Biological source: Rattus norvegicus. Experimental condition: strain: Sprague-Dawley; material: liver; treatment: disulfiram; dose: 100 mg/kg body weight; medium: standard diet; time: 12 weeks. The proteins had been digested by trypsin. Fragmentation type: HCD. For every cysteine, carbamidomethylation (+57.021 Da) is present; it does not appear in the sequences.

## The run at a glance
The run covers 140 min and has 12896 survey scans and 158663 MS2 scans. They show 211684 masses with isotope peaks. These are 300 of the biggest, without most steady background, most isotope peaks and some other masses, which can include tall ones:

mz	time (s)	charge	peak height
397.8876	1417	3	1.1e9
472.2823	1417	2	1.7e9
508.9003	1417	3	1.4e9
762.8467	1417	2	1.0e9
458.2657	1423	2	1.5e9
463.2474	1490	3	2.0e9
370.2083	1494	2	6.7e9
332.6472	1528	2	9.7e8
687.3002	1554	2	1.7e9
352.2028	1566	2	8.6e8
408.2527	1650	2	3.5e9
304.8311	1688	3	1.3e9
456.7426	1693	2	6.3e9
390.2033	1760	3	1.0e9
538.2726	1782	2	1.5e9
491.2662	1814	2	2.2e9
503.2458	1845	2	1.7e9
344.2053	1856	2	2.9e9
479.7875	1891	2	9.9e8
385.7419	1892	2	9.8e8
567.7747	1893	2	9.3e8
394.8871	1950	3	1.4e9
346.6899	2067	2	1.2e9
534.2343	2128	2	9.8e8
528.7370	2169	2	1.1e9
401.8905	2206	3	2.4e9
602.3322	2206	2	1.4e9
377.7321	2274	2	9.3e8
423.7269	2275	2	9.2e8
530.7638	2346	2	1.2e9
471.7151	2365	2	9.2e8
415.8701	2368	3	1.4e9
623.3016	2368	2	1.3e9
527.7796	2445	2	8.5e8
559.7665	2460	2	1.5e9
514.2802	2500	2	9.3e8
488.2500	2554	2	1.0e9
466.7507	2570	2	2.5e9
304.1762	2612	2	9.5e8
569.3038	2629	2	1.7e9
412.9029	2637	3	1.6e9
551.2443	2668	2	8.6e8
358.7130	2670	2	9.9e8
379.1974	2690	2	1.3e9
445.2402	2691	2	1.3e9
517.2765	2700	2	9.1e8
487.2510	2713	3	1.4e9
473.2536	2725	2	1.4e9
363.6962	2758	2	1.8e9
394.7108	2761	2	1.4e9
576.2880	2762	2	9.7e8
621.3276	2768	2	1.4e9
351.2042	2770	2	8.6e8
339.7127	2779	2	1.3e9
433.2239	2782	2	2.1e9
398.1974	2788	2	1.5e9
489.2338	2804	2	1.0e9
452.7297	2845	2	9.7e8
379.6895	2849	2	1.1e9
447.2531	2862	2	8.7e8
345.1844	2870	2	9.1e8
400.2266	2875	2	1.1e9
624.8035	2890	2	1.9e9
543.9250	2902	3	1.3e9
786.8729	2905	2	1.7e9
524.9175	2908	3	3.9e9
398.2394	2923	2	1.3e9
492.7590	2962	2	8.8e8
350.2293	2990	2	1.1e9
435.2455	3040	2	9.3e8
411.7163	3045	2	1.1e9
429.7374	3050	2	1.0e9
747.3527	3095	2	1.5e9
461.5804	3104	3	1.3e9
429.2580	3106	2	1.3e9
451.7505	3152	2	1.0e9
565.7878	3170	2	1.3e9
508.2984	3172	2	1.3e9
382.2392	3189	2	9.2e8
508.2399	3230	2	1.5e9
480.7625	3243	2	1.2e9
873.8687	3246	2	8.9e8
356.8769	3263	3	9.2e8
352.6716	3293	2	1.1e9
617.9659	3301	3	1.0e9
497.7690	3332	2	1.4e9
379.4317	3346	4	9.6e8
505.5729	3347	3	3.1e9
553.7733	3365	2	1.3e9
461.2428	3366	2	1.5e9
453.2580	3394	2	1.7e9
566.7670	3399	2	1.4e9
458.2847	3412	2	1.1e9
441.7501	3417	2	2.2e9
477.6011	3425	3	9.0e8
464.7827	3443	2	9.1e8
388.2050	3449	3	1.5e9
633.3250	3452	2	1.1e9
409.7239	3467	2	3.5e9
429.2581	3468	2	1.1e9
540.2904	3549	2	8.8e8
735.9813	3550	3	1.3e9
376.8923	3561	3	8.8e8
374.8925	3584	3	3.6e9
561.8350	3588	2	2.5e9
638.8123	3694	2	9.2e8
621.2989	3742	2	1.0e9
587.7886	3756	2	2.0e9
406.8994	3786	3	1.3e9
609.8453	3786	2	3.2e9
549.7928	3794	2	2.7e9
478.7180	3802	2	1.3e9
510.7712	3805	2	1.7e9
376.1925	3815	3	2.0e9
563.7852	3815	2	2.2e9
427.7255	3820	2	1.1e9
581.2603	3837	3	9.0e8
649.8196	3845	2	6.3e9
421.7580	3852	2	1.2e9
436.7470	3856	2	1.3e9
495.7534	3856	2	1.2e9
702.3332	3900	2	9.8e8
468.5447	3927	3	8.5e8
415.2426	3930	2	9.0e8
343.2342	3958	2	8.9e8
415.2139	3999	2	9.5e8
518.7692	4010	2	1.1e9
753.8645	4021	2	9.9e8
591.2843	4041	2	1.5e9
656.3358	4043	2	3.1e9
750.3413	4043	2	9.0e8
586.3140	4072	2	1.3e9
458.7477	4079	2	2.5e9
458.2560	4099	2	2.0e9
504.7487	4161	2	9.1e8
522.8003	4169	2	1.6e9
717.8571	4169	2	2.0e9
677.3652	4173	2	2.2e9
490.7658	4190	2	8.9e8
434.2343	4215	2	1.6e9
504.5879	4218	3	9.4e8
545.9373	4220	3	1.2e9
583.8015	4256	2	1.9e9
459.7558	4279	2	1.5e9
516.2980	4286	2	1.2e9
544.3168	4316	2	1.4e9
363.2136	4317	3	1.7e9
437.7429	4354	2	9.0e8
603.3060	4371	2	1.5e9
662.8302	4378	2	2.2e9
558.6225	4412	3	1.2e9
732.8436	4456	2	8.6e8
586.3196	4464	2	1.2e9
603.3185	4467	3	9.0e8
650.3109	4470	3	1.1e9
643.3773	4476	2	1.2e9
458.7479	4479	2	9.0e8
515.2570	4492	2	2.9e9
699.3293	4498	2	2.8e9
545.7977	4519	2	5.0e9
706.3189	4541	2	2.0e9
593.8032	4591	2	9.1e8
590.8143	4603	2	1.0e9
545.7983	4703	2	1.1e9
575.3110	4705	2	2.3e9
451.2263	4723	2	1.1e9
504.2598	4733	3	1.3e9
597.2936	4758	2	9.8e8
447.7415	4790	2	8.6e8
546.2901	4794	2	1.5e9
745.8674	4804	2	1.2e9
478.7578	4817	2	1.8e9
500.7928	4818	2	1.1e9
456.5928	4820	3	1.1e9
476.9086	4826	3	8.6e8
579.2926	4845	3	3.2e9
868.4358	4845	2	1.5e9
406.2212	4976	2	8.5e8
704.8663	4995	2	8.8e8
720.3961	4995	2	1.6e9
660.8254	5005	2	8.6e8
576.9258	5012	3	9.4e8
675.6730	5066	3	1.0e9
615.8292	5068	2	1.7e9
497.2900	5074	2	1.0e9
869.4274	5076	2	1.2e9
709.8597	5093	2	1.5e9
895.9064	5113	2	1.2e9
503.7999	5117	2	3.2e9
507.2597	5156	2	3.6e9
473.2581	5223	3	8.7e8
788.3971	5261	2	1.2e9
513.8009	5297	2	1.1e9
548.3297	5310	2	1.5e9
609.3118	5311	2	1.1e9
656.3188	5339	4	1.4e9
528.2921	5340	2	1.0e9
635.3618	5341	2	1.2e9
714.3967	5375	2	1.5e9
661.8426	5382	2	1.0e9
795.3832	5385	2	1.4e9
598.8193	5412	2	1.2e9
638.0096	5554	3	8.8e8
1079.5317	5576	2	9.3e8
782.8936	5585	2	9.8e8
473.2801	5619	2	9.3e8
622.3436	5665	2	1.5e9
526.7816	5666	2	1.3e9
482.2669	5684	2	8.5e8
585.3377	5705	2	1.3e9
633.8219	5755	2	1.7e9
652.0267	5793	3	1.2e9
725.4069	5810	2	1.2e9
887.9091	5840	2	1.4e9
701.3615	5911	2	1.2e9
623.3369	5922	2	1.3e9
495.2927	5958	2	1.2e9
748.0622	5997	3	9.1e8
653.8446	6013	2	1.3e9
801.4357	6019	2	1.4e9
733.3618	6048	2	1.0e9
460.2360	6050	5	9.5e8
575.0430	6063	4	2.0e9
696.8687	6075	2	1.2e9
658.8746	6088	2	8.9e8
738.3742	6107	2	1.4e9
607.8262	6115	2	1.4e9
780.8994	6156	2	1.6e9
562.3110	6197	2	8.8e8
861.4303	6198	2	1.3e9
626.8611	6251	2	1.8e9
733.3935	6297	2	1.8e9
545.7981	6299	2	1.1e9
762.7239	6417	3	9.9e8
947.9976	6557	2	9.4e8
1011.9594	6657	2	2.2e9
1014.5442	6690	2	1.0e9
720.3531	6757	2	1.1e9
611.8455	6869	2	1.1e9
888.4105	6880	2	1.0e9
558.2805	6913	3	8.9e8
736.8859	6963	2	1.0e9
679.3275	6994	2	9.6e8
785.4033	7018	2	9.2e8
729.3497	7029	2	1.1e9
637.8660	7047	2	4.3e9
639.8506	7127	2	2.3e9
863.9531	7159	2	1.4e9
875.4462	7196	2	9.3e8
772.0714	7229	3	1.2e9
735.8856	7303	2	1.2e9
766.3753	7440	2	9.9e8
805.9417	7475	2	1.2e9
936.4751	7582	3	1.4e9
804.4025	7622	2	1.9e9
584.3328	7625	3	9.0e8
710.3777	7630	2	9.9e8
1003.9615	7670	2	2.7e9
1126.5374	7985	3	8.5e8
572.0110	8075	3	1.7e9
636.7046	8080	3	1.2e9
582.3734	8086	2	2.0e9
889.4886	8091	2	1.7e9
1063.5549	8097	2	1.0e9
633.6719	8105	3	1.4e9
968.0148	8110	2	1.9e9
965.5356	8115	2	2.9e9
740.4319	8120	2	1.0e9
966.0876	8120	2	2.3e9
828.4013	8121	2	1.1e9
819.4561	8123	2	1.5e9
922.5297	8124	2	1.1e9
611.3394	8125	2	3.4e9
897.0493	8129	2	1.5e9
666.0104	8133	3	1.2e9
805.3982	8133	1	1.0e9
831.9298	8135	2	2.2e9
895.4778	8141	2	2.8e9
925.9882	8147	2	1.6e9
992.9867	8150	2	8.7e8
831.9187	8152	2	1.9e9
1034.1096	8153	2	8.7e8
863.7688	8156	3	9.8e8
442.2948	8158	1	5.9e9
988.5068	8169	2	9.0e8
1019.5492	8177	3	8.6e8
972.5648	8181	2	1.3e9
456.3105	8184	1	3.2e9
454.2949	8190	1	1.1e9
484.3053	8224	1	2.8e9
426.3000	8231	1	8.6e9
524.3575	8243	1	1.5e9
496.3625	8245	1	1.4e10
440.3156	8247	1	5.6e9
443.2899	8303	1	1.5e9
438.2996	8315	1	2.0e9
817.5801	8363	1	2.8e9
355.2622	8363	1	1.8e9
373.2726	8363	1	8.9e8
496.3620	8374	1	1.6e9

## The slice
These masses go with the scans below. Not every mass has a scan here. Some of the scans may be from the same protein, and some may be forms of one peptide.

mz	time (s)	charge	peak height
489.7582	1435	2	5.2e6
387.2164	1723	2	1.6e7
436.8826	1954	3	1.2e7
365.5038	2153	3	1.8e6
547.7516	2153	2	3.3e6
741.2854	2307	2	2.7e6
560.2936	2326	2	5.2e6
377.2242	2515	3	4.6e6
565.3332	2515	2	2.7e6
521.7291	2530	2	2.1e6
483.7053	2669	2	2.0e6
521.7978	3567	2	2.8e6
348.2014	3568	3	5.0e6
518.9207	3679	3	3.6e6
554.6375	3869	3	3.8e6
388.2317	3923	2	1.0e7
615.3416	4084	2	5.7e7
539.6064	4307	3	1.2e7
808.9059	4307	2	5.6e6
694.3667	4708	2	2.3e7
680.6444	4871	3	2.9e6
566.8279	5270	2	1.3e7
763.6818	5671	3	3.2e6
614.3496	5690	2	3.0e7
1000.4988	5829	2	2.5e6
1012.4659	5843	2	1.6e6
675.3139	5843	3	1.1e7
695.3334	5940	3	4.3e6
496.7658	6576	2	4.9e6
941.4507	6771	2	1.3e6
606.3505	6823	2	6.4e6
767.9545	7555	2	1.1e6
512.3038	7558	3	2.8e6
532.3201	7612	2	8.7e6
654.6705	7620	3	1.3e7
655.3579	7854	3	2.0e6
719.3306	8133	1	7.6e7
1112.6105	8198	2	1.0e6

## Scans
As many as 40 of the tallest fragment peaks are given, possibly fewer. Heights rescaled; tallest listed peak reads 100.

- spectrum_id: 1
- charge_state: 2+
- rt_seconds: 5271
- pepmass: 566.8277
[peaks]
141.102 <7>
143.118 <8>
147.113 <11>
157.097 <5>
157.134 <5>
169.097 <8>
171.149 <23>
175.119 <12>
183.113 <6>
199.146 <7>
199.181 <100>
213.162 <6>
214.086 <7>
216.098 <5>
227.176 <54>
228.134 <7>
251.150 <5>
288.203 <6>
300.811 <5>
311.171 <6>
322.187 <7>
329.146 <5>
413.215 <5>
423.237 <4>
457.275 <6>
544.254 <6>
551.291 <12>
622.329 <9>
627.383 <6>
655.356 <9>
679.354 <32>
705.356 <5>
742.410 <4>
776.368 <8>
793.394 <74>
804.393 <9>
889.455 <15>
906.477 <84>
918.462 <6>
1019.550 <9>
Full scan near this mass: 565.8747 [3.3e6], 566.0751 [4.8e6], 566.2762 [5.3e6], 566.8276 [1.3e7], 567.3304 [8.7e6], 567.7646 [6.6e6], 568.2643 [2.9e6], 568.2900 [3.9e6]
Annotated peaks: 175.12 (y1+), 322.19 (y2+), 423.24 (y3+), 551.29 (y4+), 622.33 (y5+), 679.35 (y6+), 793.39 (y7+), 906.48 (y8+), 1019.55 (y9+), 227.18 (b2+), 776.37 (y7-NH3+), 889.46 (y8-NH3+), 199.18 (a2+), 228.13 (internal-LN)
Best hit: LLLNGAQTFR
Match probability: 0.99
Source protein: Apolipoprotein B-100 (Apob, Q7TMA5)

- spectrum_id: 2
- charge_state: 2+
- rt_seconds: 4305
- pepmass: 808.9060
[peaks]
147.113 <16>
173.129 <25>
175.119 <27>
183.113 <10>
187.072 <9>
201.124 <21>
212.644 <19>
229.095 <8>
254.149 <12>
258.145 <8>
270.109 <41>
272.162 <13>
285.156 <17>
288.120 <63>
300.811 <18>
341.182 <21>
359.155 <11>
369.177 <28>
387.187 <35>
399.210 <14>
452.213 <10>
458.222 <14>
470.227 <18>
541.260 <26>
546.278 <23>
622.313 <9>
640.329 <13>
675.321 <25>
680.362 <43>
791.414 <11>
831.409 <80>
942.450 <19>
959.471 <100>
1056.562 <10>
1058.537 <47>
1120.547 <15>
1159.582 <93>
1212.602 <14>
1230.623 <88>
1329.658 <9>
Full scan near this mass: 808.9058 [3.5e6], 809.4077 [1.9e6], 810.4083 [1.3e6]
Annotated peaks: 175.12 (y1+), 399.21 (y3+), 546.28 (y4+), 675.32 (y5+), 831.41 (y7+), 959.47 (y8+), 1058.54 (y9+), 1159.58 (y10+), 1230.62 (y11+), 187.07 (b2+), 288.12 (b3+), 387.19 (b4+), 458.22 (b5+), 942.45 (y8-NH3+), 1212.60 (y11-H2O+), 270.11 (b3-H2O+), 369.18 (b4-H2O+), 541.26 (b6-H2O+), 640.33 (b7-H2O+), 173.13 (internal-TV-CO), 183.11 (internal-TV-H2O), 201.12 (internal-TV), 254.15 (internal-TVA-H2O), 272.16 (internal-TVA), 285.16 (internal-VQG)
Best hit: ADTVATVQGVEFSHR
Match probability: 0.99
Source protein: Apolipoprotein B-100 (Apob, Q7TMA5)

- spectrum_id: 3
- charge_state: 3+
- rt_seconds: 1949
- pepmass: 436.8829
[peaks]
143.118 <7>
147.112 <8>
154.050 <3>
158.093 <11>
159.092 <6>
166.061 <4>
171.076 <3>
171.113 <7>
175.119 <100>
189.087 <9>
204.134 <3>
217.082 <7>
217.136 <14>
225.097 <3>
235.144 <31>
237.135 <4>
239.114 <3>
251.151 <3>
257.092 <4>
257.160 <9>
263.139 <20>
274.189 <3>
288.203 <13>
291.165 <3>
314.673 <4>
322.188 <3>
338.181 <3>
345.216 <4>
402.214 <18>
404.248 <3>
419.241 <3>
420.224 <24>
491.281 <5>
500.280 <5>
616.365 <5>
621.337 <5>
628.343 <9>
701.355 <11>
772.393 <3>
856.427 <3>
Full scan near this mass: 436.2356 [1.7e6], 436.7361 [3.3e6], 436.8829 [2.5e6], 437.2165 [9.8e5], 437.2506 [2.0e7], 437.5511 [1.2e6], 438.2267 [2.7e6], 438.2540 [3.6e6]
Annotated peaks: 147.11 (y1+), 345.22 (y3+), 856.43 (y7+), 217.08 (b2+), 189.09 (a2+), 159.09 (imm W)
Best hit: SEVHTHWSPTK
Match probability: 0.90
Source protein: Apolipoprotein B-100 (Apob, Q7TMA5)
Probable second peptide in the scan: MIHSLSGK (2+, m/z 436.74): 204.13 (y2+), 291.17 (y3+), 404.25 (y4+), 491.28 (y5+), 628.34 (y6+)

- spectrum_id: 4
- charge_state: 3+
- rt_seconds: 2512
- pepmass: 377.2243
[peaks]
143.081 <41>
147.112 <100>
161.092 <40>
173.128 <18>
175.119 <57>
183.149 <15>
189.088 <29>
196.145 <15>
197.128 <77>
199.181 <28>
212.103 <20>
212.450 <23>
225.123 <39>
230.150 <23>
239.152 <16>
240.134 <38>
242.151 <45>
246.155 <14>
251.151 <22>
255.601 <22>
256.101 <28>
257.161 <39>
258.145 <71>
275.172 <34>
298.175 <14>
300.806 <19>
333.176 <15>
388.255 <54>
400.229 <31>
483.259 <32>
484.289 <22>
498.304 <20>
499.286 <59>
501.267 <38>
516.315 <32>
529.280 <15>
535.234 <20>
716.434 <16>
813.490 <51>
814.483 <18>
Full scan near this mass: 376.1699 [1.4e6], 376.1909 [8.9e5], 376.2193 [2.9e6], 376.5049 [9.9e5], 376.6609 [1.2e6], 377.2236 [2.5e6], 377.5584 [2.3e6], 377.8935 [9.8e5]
Annotated peaks: 147.11 (y1+), 275.17 (y2+), 388.26 (y3+), 516.32 (y4+), 716.43 (y6+), 813.49 (y7+), 189.09 (b2+), 501.27 (b5+), 257.16 (y2-H2O+), 258.15 (y2-NH3+), 498.30 (y4-H2O+), 499.29 (y4-NH3+), 483.26 (b5-H2O+), 161.09 (a2+), 230.15 (internal-TK), 242.15 (internal-LQ), 298.18 (internal-PSL)
Best hit: STKPSLQIQK
Match probability: 0.99
Source protein: Apolipoprotein B-100 (Apob, Q7TMA5)

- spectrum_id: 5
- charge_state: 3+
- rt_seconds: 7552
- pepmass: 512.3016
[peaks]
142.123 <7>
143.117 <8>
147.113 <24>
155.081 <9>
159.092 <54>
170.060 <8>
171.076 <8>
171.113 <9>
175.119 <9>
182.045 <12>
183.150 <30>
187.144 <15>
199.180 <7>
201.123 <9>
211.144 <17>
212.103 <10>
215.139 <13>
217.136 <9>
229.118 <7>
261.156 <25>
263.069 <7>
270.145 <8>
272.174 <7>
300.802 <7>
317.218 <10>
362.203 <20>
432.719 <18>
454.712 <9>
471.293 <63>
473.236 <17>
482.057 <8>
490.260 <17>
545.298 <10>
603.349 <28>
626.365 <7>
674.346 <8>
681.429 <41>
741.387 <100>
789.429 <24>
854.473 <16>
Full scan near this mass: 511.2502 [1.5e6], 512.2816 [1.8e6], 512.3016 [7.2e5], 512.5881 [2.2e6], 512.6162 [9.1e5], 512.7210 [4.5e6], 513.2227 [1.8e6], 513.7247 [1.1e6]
Annotated peaks: 147.11 (y1+), 261.16 (y3+), 471.29 (y5+), 681.43 (y7+), 626.37 (b5+), 741.39 (b6+), 854.47 (b7+)
Best hit: NRIEIDIPLPLGGK
Match probability: 0.90
Source protein: Apolipoprotein B-100 (Apob, Q7TMA5)
Probable second peptide in the scan: LTSTVMLWLQTNK (3+, m/z 512.28): 215.14 (b2+), 362.20 (y3+), 490.26 (y4+), 603.35 (y5+), 789.43 (y6+)

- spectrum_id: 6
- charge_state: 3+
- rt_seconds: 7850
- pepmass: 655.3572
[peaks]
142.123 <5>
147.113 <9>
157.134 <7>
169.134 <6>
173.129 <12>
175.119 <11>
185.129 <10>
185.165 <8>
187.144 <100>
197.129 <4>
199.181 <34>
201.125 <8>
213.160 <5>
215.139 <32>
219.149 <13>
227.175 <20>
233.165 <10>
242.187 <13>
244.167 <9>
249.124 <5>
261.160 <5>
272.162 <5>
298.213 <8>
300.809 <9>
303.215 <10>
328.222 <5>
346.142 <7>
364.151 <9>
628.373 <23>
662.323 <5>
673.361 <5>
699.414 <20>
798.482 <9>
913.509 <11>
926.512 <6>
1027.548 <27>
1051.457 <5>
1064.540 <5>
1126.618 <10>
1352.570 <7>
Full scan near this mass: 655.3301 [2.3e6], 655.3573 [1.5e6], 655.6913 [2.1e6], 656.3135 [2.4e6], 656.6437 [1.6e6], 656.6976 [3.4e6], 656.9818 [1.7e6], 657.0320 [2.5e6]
Annotated peaks: 175.12 (y1+), 303.22 (y2+), 628.37 (y5+), 699.41 (y6+), 798.48 (y7+), 913.51 (y8+), 1027.55 (y9+), 1126.62 (y10+), 215.14 (b2+), 328.22 (b3+), 197.13 (b2-H2O+), 673.36 (b6-H2O+), 187.14 (a2+), 199.18 (internal-IL-CO), 227.18 (internal-IL), 233.17 (internal-LF-CO), 249.12 (internal-TF), 261.16 (internal-LF), 346.14 (internal-FDT-H2O), 364.15 (internal-FDT)
Best hit: TILFDTFVNDVAPVEKR
Match probability: 0.99
Source protein: Apolipoprotein B-100 (Apob, Q7TMA5)

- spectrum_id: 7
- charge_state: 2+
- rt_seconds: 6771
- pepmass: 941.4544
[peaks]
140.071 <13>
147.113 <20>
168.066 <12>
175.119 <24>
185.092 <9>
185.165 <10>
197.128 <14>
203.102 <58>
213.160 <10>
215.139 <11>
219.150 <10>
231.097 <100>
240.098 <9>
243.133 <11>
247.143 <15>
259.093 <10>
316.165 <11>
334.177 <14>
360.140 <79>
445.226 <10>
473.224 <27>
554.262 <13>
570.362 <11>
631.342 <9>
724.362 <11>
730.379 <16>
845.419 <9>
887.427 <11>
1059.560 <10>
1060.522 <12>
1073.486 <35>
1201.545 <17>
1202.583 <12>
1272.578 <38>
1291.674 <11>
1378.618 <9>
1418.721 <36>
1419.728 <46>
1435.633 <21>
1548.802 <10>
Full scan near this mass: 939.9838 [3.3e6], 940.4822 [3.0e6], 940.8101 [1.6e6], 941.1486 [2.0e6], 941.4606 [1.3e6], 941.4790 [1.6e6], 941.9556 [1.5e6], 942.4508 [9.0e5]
Annotated peaks: 175.12 (y1+), 554.26 (y4+), 724.36 (y6+), 887.43 (y7+), 1073.49 (y9+), 1201.55 (y10+), 1272.58 (y11+), 1435.63 (y12+), 247.14 (b2+), 334.18 (b3+), 316.17 (b3-H2O+), 219.15 (a2+)
Best hit: VFSLYAQGEYGLSYER
Match probability: 0.99
Source protein: Apolipoprotein B-100 (Apob, Q7TMA5)

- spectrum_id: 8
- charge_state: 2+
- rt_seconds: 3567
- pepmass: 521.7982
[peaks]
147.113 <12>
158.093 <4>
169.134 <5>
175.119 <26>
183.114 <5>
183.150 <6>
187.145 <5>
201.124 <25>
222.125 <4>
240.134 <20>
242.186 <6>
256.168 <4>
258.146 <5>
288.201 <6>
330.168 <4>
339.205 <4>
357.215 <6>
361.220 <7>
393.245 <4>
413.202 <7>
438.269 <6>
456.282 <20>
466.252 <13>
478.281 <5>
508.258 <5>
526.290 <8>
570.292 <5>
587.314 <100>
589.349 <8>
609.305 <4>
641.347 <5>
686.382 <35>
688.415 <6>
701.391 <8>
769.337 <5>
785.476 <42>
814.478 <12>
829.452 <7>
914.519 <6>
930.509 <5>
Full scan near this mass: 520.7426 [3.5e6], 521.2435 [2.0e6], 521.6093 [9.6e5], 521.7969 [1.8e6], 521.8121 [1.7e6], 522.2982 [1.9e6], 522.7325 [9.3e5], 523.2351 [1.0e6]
Annotated peaks: 175.12 (y1+), 361.22 (y3+), 587.31 (y5+), 686.38 (y6+), 814.48 (y7+), 357.22 (b3+), 456.28 (b4+), 158.09 (y1-NH3+), 570.29 (y5-NH3+), 339.21 (b3-H2O+), 438.27 (b4-H2O+), 201.12 (a2+), 242.19 (internal-LK), 413.20 (internal-VPES)
Best hit: DLKVPESVR
Match probability: 0.99
Source protein: Apolipoprotein B-100 (Apob, Q7TMA5)

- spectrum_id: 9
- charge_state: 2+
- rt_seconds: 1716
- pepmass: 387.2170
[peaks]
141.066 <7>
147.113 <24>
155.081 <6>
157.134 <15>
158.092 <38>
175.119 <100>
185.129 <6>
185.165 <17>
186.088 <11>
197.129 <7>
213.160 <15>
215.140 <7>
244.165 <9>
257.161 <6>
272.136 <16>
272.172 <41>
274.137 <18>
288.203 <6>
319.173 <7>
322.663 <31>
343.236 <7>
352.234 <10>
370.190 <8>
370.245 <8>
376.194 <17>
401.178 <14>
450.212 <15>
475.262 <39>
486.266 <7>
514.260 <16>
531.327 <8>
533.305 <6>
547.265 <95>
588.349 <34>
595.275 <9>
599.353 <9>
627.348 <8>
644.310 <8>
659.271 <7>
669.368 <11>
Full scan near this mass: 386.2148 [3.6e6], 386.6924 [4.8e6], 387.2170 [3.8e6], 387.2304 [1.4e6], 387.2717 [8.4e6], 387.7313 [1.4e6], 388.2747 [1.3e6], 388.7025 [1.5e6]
Annotated peaks: 175.12 (y1+), 376.19 (y3+), 475.26 (y4+), 588.35 (y5+), 186.09 (b2+), 158.09 (a2+)
Best hit: NALVNSR
Match probability: 0.95
Source protein: Apolipoprotein B-100 (Apob, Q7TMA5)

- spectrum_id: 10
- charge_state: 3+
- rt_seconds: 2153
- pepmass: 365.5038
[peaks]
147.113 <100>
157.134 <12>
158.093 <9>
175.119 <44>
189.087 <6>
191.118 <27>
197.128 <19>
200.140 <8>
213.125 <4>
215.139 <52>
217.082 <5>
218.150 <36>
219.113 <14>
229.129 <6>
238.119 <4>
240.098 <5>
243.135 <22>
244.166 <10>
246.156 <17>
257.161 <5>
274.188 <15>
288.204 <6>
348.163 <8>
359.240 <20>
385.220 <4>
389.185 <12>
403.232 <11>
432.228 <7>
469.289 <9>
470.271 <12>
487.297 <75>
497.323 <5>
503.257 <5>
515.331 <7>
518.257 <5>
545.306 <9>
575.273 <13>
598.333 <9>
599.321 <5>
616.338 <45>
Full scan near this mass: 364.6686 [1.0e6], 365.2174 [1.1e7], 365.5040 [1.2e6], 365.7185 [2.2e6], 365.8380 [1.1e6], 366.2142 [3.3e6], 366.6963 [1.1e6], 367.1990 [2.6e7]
Annotated peaks: 175.12 (y1+), 274.19 (y2+), 403.23 (y3+), 518.26 (y4+), 575.27 (y5+), 389.19 (b3+), 158.09 (y1-NH3+), 257.16 (y2-NH3+), 385.22 (y3-H2O+)
Best hit: KMEMGDEVR
Match probability: 0.99
Source protein: Apolipoprotein B-100 (Apob, Q7TMA5)

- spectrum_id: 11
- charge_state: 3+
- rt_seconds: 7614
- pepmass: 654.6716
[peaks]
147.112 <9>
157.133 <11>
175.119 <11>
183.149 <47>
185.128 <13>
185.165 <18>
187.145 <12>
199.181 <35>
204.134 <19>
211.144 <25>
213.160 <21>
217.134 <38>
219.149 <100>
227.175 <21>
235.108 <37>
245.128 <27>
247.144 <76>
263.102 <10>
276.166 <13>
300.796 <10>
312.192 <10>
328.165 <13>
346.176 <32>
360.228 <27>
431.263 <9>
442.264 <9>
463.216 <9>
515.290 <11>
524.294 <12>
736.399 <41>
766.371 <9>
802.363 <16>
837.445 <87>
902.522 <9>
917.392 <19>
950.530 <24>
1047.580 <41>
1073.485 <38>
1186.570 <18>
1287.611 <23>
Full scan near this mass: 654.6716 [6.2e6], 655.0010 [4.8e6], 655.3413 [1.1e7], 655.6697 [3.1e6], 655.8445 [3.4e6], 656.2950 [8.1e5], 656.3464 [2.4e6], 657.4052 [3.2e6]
Annotated peaks: 147.11 (y1+), 204.13 (y2+), 463.22 (y5+), 802.36 (y8+), 917.39 (y9+), 1073.49 (y11+), 1186.57 (y12+), 1287.61 (y13+), 766.37 (y15++), 247.14 (b2+), 360.23 (b3+), 431.26 (b4+), 219.15 (a2+), 328.17 (internal-PFT-H2O), 346.18 (internal-PFT)
Best hit: FVLAPFTLGVDTHTSGDGK
Match probability: 0.99
Source protein: Apolipoprotein B-100 (Apob, Q7TMA5)
Probable second peptide in the scan: DFPLTGYVELR (2+, m/z 655.34): 175.12 (y1+), 263.10 (b2+), 736.40 (y6+), 837.45 (y7+), 950.53 (y8+), 1047.58 (y9+)

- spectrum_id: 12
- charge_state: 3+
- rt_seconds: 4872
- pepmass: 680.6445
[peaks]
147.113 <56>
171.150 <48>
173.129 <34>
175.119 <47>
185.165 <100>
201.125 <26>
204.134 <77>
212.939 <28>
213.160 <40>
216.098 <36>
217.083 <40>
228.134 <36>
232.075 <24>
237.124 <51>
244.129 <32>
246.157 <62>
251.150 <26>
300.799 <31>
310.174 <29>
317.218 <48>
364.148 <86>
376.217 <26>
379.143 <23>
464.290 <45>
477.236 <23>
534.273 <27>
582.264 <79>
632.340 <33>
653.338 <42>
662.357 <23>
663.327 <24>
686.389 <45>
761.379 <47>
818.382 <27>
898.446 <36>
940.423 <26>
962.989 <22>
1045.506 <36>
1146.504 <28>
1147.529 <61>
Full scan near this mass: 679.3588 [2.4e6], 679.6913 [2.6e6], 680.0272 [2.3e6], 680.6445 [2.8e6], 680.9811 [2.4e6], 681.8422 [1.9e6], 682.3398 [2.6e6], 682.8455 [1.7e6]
Annotated peaks: 175.12 (y1+), 246.16 (y2+), 632.34 (y6+), 761.38 (y7+), 898.45 (y8+), 1045.51 (y9+), 244.13 (b3+)
Best hit: SGVQM[Oxidation]NTNFFHESGLEAR
Match probability: 0.90
Source protein: Apolipoprotein B-100 (Apob, Q7TMA5)

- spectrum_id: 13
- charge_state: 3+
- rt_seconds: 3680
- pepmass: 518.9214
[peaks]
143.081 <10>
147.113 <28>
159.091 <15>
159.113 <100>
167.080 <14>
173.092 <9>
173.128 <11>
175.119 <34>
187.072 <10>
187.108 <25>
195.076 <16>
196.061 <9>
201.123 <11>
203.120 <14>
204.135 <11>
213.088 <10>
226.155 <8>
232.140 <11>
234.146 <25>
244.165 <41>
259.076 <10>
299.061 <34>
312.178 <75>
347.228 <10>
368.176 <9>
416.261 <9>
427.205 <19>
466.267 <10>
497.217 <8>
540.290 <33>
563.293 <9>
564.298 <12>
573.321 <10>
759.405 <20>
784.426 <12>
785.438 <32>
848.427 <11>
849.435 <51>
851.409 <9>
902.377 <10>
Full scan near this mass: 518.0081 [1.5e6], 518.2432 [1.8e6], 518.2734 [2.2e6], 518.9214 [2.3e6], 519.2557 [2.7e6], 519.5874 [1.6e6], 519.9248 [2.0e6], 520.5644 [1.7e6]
Annotated peaks: 175.12 (y1+), 312.18 (y2+), 427.21 (y3+), 540.29 (y4+), 368.18 (b3+), 497.22 (b4+), 902.38 (b8+), 203.12 (a2+)
Best hit: MVHEYANGLLDHR
Match probability: 0.99
Source protein: Apolipoprotein B-100 (Apob, Q7TMA5)

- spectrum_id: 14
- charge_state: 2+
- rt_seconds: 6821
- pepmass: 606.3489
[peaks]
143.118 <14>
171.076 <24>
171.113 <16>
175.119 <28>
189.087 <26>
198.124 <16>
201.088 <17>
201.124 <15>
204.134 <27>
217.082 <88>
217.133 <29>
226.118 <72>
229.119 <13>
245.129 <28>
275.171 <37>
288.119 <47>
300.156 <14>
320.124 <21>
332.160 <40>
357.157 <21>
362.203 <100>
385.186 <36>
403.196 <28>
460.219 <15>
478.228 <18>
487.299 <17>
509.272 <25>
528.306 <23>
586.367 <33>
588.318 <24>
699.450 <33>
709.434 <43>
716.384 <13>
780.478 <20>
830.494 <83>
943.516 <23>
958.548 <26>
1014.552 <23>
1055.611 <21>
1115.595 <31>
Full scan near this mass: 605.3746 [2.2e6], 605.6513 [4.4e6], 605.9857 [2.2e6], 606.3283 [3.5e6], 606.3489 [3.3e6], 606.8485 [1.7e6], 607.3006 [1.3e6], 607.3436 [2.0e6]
Annotated peaks: 175.12 (y1+), 487.30 (y4+), 586.37 (y5+), 699.45 (y6+), 830.49 (y7+), 958.55 (y8+), 1055.61 (y9+), 528.31 (y9++), 357.16 (internal-PQM)
Best hit: GVPQMIVQAIR
Match probability: 0.99
Source protein: Apolipoprotein B-100 (Apob, Q7TMA5)
Probable second peptide in the scan: TDAVEALTALNHYQIR (3+, m/z 605.65): 217.08 (b2+), 288.12 (b3+), 716.38 (y5+), 943.52 (y7+), 1014.55 (y8+), 1115.60 (y9+)

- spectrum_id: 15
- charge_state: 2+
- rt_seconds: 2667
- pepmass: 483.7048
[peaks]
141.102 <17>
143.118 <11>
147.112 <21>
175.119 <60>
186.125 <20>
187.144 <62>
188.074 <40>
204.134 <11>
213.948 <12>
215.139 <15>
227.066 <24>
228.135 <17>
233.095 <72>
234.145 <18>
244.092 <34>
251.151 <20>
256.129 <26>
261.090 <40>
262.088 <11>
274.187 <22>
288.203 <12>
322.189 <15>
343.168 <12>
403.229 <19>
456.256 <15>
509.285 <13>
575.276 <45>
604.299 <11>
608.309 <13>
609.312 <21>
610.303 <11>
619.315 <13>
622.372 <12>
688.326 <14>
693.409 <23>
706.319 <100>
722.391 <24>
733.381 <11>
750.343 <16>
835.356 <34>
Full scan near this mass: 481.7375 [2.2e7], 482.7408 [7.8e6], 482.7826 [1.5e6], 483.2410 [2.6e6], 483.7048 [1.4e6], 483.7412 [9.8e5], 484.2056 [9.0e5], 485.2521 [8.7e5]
Compared with scan 10, this peptide measures about 128.09 Da lighter. Recurring here: scan 10's y1+, y2+, y3+ and y5+. Moved by the same mass: that scan's b3+ to 261.09 (b2+ here).
Annotated peaks: 175.12 (y1+), 274.19 (y2+), 403.23 (y3+), 575.28 (y5+), 706.32 (y6+), 835.36 (y7+), 261.09 (b2+), 233.10 (a2+)
Best hit: MEMGDEVR
Match probability: 0.99
Source protein: Apolipoprotein B-100 (Apob, Q7TMA5)

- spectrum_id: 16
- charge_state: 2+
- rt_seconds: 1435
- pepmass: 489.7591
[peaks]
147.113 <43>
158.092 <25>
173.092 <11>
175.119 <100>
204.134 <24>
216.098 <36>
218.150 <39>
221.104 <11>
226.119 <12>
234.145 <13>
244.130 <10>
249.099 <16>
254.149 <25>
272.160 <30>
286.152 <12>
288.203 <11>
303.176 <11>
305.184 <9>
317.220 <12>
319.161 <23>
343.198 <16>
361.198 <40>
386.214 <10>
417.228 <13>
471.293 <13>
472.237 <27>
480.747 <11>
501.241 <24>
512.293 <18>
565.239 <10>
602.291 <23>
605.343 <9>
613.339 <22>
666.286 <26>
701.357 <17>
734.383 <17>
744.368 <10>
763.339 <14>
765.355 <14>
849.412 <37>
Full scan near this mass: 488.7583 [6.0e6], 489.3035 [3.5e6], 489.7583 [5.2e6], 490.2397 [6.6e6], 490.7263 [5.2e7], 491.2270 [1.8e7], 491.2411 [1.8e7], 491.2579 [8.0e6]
Annotated peaks: 175.12 (y1+), 288.20 (y2+), 512.29 (y4+), 613.34 (y5+), 158.09 (y1-NH3+), 480.75 (parent-H2O++)
Best hit: LDHTHSLR
Match probability: 0.70
Other candidates: anything else - 0.30
Source protein: Apolipoprotein B-100 (Apob, Q7TMA5), if the peptide is right

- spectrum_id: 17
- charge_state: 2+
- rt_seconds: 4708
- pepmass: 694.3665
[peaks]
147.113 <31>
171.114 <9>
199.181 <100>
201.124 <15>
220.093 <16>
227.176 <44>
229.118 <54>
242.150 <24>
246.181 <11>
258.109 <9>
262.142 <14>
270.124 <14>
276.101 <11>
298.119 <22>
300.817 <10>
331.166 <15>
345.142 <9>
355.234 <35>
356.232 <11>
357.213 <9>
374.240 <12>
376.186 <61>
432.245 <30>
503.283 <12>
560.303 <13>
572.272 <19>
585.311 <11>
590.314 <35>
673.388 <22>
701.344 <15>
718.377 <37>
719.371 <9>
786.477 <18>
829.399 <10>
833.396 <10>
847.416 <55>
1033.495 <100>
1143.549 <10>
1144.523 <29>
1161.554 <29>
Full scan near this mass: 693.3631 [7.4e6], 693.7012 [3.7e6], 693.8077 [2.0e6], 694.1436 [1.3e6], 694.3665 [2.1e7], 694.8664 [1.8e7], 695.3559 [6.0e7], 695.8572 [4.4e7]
Annotated peaks: 147.11 (y1+), 246.18 (y2+), 374.24 (y3+), 503.28 (y4+), 590.31 (y5+), 718.38 (y6+), 847.42 (y7+), 1033.50 (y8+), 1161.55 (y9+), 227.18 (b2+), 355.23 (b3+), 356.23 (y3-H2O+), 357.21 (y3-NH3+), 701.34 (y6-NH3+), 829.40 (y7-H2O+), 1143.55 (y9-H2O+), 1144.52 (y9-NH3+), 572.27 (y9-H2O++), 199.18 (a2+), 242.15 (internal-LQ), 258.11 (internal-EQ), 345.14 (internal-EQS)
Best hit: LLQWEQSEQVK
Match probability: 0.99
Source protein: Apolipoprotein B-100 (Apob, Q7TMA5)
Probable second peptide in the scan: AEM[Oxidation]QQILQGLDK (2+, m/z 695.36): 262.14 (y2+), 432.25 (y4+), 560.30 (y5+), 673.39 (y6+), 786.48 (y7+)

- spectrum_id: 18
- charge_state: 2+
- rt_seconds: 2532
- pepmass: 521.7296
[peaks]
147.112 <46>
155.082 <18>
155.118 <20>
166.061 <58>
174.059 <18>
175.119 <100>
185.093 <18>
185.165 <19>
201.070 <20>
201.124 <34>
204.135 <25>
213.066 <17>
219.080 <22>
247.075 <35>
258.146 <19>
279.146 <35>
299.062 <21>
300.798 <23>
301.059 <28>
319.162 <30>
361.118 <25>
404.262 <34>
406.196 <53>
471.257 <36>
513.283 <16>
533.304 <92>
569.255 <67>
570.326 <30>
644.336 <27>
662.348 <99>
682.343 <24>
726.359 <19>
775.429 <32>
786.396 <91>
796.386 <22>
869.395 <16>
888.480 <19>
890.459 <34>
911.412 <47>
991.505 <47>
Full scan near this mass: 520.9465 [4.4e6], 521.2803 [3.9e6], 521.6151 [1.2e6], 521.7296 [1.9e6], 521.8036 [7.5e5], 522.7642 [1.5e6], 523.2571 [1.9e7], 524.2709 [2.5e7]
Annotated peaks: 147.11 (y1+), 319.16 (y3+), 406.20 (y4+), 569.26 (y5+), 682.34 (y6+), 796.39 (y7+), 911.41 (y8+), 247.08 (b2+), 361.12 (b3+), 219.08 (a2+)
Best hit: MDNIYSGDK
Match probability: 0.99
Source protein: Apolipoprotein B-100 (Apob, Q7TMA5)
Probable second peptide in the scan: KGPSTVTDLEETKR (3+, m/z 520.95): 175.12 (y1+), 404.26 (y3+), 471.26 (b5+), 533.30 (y4+), 570.33 (b6+), 662.35 (y5+), 775.43 (y6+), 786.40 (b8+), 890.46 (y7+), 991.51 (y8+)

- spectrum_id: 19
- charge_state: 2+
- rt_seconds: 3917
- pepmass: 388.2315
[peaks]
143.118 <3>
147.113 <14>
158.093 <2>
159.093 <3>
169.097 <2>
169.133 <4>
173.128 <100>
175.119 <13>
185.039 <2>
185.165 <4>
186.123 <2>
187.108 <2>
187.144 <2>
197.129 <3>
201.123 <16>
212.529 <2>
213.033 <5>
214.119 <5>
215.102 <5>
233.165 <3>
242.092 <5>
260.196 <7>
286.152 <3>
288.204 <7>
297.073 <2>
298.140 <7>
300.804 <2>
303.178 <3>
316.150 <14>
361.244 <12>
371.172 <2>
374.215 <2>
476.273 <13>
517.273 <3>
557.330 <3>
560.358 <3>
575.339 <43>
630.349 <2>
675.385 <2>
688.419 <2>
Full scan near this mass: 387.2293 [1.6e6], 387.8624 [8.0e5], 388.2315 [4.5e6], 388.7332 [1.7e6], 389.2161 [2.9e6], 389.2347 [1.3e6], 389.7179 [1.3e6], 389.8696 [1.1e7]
Annotated peaks: 147.11 (y1+), 260.20 (y2+), 361.24 (y3+), 476.27 (y4+), 575.34 (y5+), 688.42 (y6+), 201.12 (b2+), 557.33 (y5-H2O+), 173.13 (a2+), 187.11 (internal-VD-CO), 215.10 (internal-VD), 298.14 (internal-VDT-H2O), 316.15 (internal-VDT)
Best hit: SLVDTLK
Match probability: 0.98
Source protein: Apolipoprotein B-100 (Apob, Q7TMA5)

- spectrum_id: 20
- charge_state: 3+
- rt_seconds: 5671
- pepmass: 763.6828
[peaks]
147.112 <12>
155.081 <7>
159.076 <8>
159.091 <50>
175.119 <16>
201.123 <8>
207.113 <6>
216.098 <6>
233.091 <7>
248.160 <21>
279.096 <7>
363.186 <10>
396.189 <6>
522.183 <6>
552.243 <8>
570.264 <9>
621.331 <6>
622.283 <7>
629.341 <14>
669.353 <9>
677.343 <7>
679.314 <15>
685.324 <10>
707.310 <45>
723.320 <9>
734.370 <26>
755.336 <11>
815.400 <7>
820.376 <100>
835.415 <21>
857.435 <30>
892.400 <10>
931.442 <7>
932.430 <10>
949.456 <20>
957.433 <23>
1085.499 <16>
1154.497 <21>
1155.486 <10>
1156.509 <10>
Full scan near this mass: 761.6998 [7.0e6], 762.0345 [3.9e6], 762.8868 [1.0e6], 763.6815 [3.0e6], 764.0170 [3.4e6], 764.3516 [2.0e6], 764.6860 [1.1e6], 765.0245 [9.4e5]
Annotated peaks: 147.11 (y1+), 248.16 (y2+), 363.19 (y3+), 677.34 (y6+), 734.37 (y7+), 835.42 (y8+), 949.46 (y9+), 820.38 (y14++), 279.10 (b2+), 522.18 (b4+), 892.40 (b7+), 1154.50 (b9+), 931.44 (y9-H2O+), 932.43 (y9-NH3+), 755.34 (y13-NH3++), 159.08 (internal-TG), 216.10 (internal-NT), 159.09 (imm W)
Best hit: YDNEKIEFDWNTGTNVDTK
Match probability: 0.99
Source protein: Apolipoprotein B-100 (Apob, Q7TMA5)

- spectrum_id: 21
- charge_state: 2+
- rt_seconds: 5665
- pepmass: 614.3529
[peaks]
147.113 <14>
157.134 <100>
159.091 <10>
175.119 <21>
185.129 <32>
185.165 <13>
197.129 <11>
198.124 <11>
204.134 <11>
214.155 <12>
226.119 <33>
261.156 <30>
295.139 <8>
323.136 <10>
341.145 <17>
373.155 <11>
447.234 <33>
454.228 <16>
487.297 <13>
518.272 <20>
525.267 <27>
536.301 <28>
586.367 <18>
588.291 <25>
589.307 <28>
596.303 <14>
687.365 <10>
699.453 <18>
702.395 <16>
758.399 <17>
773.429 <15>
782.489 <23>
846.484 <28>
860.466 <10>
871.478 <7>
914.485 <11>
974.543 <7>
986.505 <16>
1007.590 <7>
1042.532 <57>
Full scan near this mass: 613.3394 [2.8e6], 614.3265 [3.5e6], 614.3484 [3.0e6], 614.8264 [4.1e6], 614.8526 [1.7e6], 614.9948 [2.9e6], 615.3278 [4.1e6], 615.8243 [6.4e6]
Against scan 14, this peptide measures about 16.01 Da heavier. The peaks in common include that scan's y1+, y4+, y5+ and y6+. Moved by the same mass, divided by the ion's charge: that scan's y7+ to 846.48, y8+ to 974.54, y9++ to 536.30.
Annotated peaks: 175.12 (y1+), 487.30 (y4+), 586.37 (y5+), 699.45 (y6+), 846.48 (y7+), 974.54 (y8+), 536.30 (y9++), 782.49 (y7-CH4SO+)
Best hit: GVPQM[Oxidation]IVQAIR
Match probability: 0.90
Source protein: Apolipoprotein B-100 (Apob, Q7TMA5)

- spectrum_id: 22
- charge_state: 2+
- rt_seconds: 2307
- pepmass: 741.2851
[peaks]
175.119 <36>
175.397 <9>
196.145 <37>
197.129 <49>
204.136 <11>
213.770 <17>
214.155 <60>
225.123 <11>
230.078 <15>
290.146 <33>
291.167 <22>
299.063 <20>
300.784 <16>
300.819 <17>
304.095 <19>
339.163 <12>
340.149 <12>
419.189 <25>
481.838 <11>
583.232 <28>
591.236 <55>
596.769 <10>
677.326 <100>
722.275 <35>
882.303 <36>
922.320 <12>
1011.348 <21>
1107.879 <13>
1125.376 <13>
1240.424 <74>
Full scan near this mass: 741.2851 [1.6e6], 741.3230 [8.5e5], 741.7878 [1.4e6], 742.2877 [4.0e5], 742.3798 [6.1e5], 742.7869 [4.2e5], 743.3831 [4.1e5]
Annotated peaks: 175.12 (y1+), 290.15 (y2+), 419.19 (y3+), 591.24 (y5+), 722.28 (y6+), 882.30 (y7+), 1011.35 (y8+), 1125.38 (y9+), 1240.42 (y10+), 225.12 (b2-NH3+), 339.16 (b3-H2O+), 340.15 (b3-NH3+), 583.23 (b5-NH3+), 214.16 (a2+), 230.08 (internal-DN), 304.10 (internal-MGD)
Best hit: QIDNECMGDEDR
Match probability: 0.99
Source protein: Apolipoprotein B-100 (Apob, Q7TMA5)

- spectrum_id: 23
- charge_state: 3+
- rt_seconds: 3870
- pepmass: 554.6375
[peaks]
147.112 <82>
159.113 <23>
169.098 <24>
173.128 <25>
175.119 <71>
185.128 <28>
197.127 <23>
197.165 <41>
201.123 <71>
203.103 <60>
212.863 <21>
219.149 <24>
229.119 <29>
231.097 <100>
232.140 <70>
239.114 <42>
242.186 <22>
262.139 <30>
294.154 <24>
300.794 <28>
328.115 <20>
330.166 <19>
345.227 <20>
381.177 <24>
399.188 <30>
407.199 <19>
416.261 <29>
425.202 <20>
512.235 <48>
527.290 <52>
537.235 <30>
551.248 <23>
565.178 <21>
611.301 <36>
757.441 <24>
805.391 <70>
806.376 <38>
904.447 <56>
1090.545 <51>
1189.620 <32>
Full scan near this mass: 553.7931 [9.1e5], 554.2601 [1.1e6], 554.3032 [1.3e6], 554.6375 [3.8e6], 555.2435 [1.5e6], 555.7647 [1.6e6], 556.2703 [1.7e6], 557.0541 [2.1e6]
Annotated peaks: 147.11 (y1+), 262.14 (y2+), 425.20 (y3+), 512.24 (y4+), 611.30 (y5+), 805.39 (y7+), 904.45 (y8+), 1090.55 (y10+), 1189.62 (y11+), 242.19 (b2+), 757.44 (b7+), 294.15 (internal-VGH), 330.17 (internal-TEV)
Best hit: KITEVSVVGHVSYDK picked at isotope +1
Match probability: 0.99
Source protein: Apolipoprotein B-100 (Apob, Q7TMA5)

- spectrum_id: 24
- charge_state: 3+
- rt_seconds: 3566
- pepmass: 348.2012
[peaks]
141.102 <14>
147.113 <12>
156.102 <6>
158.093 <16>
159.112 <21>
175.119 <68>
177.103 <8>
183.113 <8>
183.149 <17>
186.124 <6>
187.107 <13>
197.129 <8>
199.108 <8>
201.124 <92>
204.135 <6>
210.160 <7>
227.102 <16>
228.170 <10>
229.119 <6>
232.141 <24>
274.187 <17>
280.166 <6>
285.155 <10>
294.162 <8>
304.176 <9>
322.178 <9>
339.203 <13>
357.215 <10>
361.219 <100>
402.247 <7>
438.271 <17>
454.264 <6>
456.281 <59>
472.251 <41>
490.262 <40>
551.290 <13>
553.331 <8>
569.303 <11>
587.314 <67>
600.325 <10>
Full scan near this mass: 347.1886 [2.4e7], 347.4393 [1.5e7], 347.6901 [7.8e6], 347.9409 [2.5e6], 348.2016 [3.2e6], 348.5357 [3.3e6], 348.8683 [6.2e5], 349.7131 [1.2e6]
The same neutral mass as scan 8, in a different charge state and at about the same time. Shared peaks include that scan's b3+, b4+, y1+, y3+ and y5+.
Annotated peaks: 175.12 (y1+), 274.19 (y2+), 361.22 (y3+), 490.26 (y4+), 587.31 (y5+), 294.16 (y5++), 229.12 (b2+), 357.22 (b3+), 456.28 (b4+), 553.33 (b5+), 158.09 (y1-NH3+), 472.25 (y4-H2O+), 569.30 (y5-H2O+), 285.16 (y5-H2O++), 339.20 (b3-H2O+), 438.27 (b4-H2O+), 201.12 (a2+), 159.11 (internal-SV-CO), 187.11 (internal-SV), 197.13 (internal-VP), 199.11 (internal-PE-CO), 227.10 (internal-PE), 228.17 (internal-KV), 454.26 (internal-KVPE)
Best hit: DLKVPESVR
Match probability: 0.99
Source protein: Apolipoprotein B-100 (Apob, Q7TMA5)

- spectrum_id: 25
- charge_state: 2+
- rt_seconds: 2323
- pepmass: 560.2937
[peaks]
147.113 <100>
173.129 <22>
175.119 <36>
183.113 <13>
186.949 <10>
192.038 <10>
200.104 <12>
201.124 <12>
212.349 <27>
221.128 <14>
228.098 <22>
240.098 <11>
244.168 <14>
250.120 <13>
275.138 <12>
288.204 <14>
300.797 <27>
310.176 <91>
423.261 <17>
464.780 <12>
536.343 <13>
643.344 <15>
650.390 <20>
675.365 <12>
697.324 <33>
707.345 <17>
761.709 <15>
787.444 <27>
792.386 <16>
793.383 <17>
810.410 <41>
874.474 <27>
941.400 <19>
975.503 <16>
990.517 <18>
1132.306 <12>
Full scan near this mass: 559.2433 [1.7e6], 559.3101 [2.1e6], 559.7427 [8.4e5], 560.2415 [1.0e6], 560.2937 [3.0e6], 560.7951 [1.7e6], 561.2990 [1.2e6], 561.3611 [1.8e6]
Annotated peaks: 147.11 (y1+), 310.18 (y2+), 423.26 (y3+), 536.34 (y4+), 650.39 (y5+), 787.44 (y6+), 874.47 (y7+), 697.32 (b7+), 810.41 (b8+), 228.10 (b3-H2O+), 793.38 (b8-NH3+)
Best hit: GSTSHNLLYK
Match probability: 0.99
Source protein: Apolipoprotein B-100 (Apob, Q7TMA5)

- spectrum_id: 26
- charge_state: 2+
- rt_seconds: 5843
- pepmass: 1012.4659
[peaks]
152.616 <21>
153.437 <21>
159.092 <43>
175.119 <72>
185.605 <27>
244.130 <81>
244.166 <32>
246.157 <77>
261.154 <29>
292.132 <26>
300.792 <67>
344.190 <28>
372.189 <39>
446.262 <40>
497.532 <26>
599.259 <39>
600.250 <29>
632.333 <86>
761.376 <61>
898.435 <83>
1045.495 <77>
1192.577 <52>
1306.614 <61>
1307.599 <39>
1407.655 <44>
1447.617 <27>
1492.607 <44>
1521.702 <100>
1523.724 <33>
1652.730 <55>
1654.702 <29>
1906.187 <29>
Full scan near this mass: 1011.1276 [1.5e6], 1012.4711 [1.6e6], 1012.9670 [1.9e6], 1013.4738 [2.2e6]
Relative to scan 12, the neutral mass is about 15.99 Da lighter. The peaks in common include scan 12's b3+, y1+, y2+, y6+, y7+, y8+ and y9+.
Annotated peaks: 175.12 (y1+), 246.16 (y2+), 632.33 (y6+), 761.38 (y7+), 898.44 (y8+), 1045.50 (y9+), 1192.58 (y10+), 1306.61 (y11+), 1407.66 (y12+), 1521.70 (y13+), 1652.73 (y14+), 244.13 (b3+), 372.19 (b4+), 599.26 (b6-H2O+), 600.25 (b6-NH3+), 344.19 (a4+)
Best hit: SGVQMNTNFFHESGLEAR
Match probability: 0.99
Source protein: Apolipoprotein B-100 (Apob, Q7TMA5)

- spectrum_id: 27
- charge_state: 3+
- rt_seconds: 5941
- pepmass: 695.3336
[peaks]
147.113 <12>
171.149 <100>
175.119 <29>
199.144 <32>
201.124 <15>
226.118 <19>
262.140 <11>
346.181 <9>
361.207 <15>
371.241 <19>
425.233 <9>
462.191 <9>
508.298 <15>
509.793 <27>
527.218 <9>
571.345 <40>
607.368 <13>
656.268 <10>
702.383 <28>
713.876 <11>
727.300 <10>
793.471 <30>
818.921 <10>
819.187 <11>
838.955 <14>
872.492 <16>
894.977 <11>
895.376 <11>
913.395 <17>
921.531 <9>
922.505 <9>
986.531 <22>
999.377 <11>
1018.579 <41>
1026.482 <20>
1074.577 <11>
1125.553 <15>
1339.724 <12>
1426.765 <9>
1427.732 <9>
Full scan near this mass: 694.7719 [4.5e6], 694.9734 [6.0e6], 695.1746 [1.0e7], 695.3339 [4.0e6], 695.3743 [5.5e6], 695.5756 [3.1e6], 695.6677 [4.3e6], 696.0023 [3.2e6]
Annotated peaks: 147.11 (y1+), 262.14 (y2+), 361.21 (y3+), 571.35 (y5+), 702.38 (y6+), 872.49 (y8+), 986.53 (y9+), 999.38 (b8+)
Best hit: DDKHEQDMVNGIMPIVDK
Match probability: 0.90
Source protein: Apolipoprotein B-100 (Apob, Q7TMA5)

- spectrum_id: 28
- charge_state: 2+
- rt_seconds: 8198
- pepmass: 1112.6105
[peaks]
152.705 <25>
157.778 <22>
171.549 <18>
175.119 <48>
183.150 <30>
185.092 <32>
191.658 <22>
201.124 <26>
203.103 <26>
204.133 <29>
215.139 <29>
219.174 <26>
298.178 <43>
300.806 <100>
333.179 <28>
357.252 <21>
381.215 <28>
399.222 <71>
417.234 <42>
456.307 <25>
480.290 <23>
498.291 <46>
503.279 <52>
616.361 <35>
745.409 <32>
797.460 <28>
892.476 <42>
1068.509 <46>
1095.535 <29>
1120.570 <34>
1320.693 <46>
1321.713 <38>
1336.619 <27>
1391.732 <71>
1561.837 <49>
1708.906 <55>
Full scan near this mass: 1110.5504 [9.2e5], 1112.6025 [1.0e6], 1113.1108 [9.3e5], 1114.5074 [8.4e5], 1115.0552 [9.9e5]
Annotated peaks: 204.13 (y2+), 333.18 (y3+), 503.28 (y5+), 616.36 (y6+), 745.41 (y7+), 892.48 (y8+), 1120.57 (y10+), 1320.69 (y12+), 1391.73 (y13+), 1561.84 (y15+), 1708.91 (y16+), 203.10 (b2+), 417.23 (b4+), 185.09 (b2-H2O+), 298.18 (b3-H2O+), 399.22 (b4-H2O+), 498.29 (b5-H2O+), 201.12 (internal-TV), 215.14 (internal-TL)
Best hit: TTLTVFGIASLDLFEIGLEGK
Match probability: 0.99
Source protein: Apolipoprotein B-100 (Apob, Q7TMA5)

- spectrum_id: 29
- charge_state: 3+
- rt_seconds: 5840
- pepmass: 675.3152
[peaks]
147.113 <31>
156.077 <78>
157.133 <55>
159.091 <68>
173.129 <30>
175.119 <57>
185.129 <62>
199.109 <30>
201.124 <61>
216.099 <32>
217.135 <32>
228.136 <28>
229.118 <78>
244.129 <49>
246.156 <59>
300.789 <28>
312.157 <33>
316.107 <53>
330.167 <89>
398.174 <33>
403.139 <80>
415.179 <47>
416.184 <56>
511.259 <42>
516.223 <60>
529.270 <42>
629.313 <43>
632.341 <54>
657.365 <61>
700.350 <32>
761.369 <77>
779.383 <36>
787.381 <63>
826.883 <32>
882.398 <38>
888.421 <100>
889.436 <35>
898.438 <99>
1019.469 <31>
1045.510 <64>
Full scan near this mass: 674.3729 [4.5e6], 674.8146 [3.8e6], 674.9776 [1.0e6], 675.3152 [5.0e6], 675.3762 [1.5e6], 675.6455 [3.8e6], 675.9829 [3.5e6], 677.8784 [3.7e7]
The same neutral mass as scan 26, at another charge and at about the same time. Shared peaks include that scan's b3+, y1+, y2+, y6+, y7+, y8+ and y9+.
Annotated peaks: 175.12 (y1+), 246.16 (y2+), 632.34 (y6+), 761.37 (y7+), 898.44 (y8+), 1045.51 (y9+), 826.88 (y14++), 244.13 (b3+), 882.40 (y15-NH3++)
Best hit: SGVQMNTNFFHESGLEAR
Match probability: 0.90
Source protein: Apolipoprotein B-100 (Apob, Q7TMA5)

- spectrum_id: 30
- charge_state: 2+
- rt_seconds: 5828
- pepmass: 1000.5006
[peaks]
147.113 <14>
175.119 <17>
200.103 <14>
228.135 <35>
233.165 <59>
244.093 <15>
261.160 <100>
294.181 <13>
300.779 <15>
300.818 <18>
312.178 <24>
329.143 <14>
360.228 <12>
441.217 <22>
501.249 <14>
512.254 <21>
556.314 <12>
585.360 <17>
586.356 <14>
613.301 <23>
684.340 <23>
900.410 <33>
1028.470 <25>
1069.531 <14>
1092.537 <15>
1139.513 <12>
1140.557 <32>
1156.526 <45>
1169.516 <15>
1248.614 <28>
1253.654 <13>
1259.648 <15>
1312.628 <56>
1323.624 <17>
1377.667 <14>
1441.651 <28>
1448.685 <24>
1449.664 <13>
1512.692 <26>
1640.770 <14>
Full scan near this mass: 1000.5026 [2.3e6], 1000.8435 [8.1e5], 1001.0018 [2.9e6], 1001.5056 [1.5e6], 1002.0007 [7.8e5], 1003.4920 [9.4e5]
Annotated peaks: 147.11 (y1+), 294.18 (y2+), 441.22 (y3+), 512.25 (y4+), 613.30 (y5+), 684.34 (y6+), 900.41 (y8+), 1028.47 (y9+), 1156.53 (y10+), 1312.63 (y12+), 1441.65 (y13+), 1512.69 (y14+), 1640.77 (y15+), 261.16 (b2+), 360.23 (b3+), 1092.54 (y10-CH4SO+), 1139.51 (y10-NH3+), 1248.61 (y12-CH4SO+), 1377.67 (y13-CH4SO+), 233.17 (a2+), 200.10 (internal-QA), 228.14 (internal-VQ), 329.14 (internal-QAE)
Best hit: FLVQAEGVQQSEATAM[Oxidation]FK
Match probability: 0.90
Source protein: Apolipoprotein B-100 (Apob, Q7TMA5)

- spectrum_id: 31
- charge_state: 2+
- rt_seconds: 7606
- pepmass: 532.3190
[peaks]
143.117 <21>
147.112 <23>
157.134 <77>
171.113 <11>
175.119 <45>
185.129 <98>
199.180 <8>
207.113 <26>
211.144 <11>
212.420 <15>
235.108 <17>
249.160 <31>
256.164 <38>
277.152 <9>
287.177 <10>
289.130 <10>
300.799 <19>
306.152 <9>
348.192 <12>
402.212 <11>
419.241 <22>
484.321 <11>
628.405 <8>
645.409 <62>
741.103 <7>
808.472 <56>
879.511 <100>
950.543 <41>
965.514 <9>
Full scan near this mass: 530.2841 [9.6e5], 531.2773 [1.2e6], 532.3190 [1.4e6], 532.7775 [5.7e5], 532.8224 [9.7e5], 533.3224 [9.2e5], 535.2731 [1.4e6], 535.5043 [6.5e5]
Annotated peaks: 175.12 (y1+), 419.24 (y3+), 808.47 (y6+), 879.51 (y7+), 950.54 (y8+), 185.13 (b2+), 256.16 (b3+), 645.41 (b6+), 289.13 (y2-NH3+), 402.21 (y3-NH3+), 157.13 (a2+), 207.11 (internal-AY-CO), 235.11 (internal-AY), 249.16 (internal-YL-CO), 277.15 (internal-YL), 348.19 (internal-AYL)
Best hit: LAAYLLLMR
Match probability: 0.99
Source protein: Apolipoprotein B-100 (Apob, Q7TMA5)

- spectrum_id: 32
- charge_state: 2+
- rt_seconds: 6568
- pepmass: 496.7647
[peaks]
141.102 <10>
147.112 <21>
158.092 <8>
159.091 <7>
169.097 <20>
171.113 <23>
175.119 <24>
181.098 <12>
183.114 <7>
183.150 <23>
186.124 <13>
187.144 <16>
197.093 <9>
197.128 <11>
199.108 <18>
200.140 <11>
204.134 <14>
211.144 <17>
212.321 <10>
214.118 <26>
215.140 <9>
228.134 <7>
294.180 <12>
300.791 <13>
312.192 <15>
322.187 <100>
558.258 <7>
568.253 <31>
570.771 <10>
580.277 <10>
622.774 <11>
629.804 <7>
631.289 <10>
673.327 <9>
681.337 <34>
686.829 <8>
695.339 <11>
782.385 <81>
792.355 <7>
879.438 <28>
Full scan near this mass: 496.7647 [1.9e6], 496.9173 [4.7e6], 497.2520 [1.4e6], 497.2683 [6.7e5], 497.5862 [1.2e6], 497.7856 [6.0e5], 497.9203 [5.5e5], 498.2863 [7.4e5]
Annotated peaks: 175.12 (y1+), 322.19 (y2+), 568.25 (y4+), 681.34 (y5+), 782.39 (y6+), 879.44 (y7+), 211.14 (b2+), 312.19 (b3+), 158.09 (y1-NH3+), 294.18 (b3-H2O+), 183.15 (a2+), 171.11 (internal-PT-CO), 181.10 (internal-PT-H2O), 187.14 (internal-TI-CO), 197.13 (internal-TI-H2O), 199.11 (internal-PT), 215.14 (internal-TI), 558.26 (internal-PTIMD)
Best hit: LPTIMDFR
Match probability: 0.99
Source protein: Apolipoprotein B-100 (Apob, Q7TMA5)

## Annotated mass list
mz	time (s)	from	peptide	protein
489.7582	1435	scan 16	LDHTHSLR (uncertain)	Apob, if the peptide is right
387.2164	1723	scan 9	NALVNSR	Apob
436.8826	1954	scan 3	SEVHTHWSPTK	Apob
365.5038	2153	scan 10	KMEMGDEVR	Apob
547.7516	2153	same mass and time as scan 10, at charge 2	KMEMGDEVR	Apob
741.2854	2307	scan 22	QIDNECMGDEDR	Apob
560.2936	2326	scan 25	GSTSHNLLYK	Apob
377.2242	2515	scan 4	STKPSLQIQK	Apob
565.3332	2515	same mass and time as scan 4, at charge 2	STKPSLQIQK	Apob
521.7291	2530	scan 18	MDNIYSGDK	Apob
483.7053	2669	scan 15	MEMGDEVR	Apob
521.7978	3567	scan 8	DLKVPESVR	Apob
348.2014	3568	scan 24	DLKVPESVR	Apob
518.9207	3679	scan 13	MVHEYANGLLDHR	Apob
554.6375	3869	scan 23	KITEVSVVGHVSYDK picked at isotope +1	Apob
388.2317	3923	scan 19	SLVDTLK	Apob
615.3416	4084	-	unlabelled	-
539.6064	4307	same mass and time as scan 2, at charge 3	ADTVATVQGVEFSHR	Apob
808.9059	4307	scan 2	ADTVATVQGVEFSHR	Apob
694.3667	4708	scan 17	LLQWEQSEQVK	Apob
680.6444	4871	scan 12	SGVQM[Oxidation]NTNFFHESGLEAR	Apob
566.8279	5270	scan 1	LLLNGAQTFR	Apob
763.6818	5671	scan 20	YDNEKIEFDWNTGTNVDTK	Apob
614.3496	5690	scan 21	GVPQM[Oxidation]IVQAIR	Apob
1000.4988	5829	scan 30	FLVQAEGVQQSEATAM[Oxidation]FK	Apob
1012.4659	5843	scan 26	SGVQMNTNFFHESGLEAR	Apob
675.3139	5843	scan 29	SGVQMNTNFFHESGLEAR	Apob
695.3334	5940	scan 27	DDKHEQDMVNGIMPIVDK	Apob
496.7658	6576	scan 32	LPTIMDFR	Apob
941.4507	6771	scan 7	VFSLYAQGEYGLSYER	Apob
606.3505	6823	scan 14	GVPQMIVQAIR	Apob
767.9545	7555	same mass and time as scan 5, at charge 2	NRIEIDIPLPLGGK	Apob
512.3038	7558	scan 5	NRIEIDIPLPLGGK	Apob
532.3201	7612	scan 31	LAAYLLLMR	Apob
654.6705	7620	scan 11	FVLAPFTLGVDTHTSGDGK	Apob
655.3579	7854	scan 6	TILFDTFVNDVAPVEKR	Apob
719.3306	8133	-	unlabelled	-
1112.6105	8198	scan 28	TTLTVFGIASLDLFEIGLEGK	Apob

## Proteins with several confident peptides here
- Scans 1, 2, 3, 4, 5, 6, 7, 8, 9, 10, 11, 12, 13, 14, 15, 17, 18, 19, 20, 21, 22, 23, 24, 25, 26, 27, 28, 29, 30, 31 and 32: 27 peptides of Apolipoprotein B-100 (Apob, Q7TMA5). These scans cover residues 461-472, 504-513, 521-555, 568-578, 605-619, 663-683, 731-748, 786-806, 885-902, 1016-1040, 1088-1102, 1123-1133, 1157-1175, 1191-1203, 1260-1273, 1277-1285, 1460-1475, 1738-1746, 1822-1836, 1867-1885 and 1917-1926 of its 4743 residues. Scan 16 may belong here too.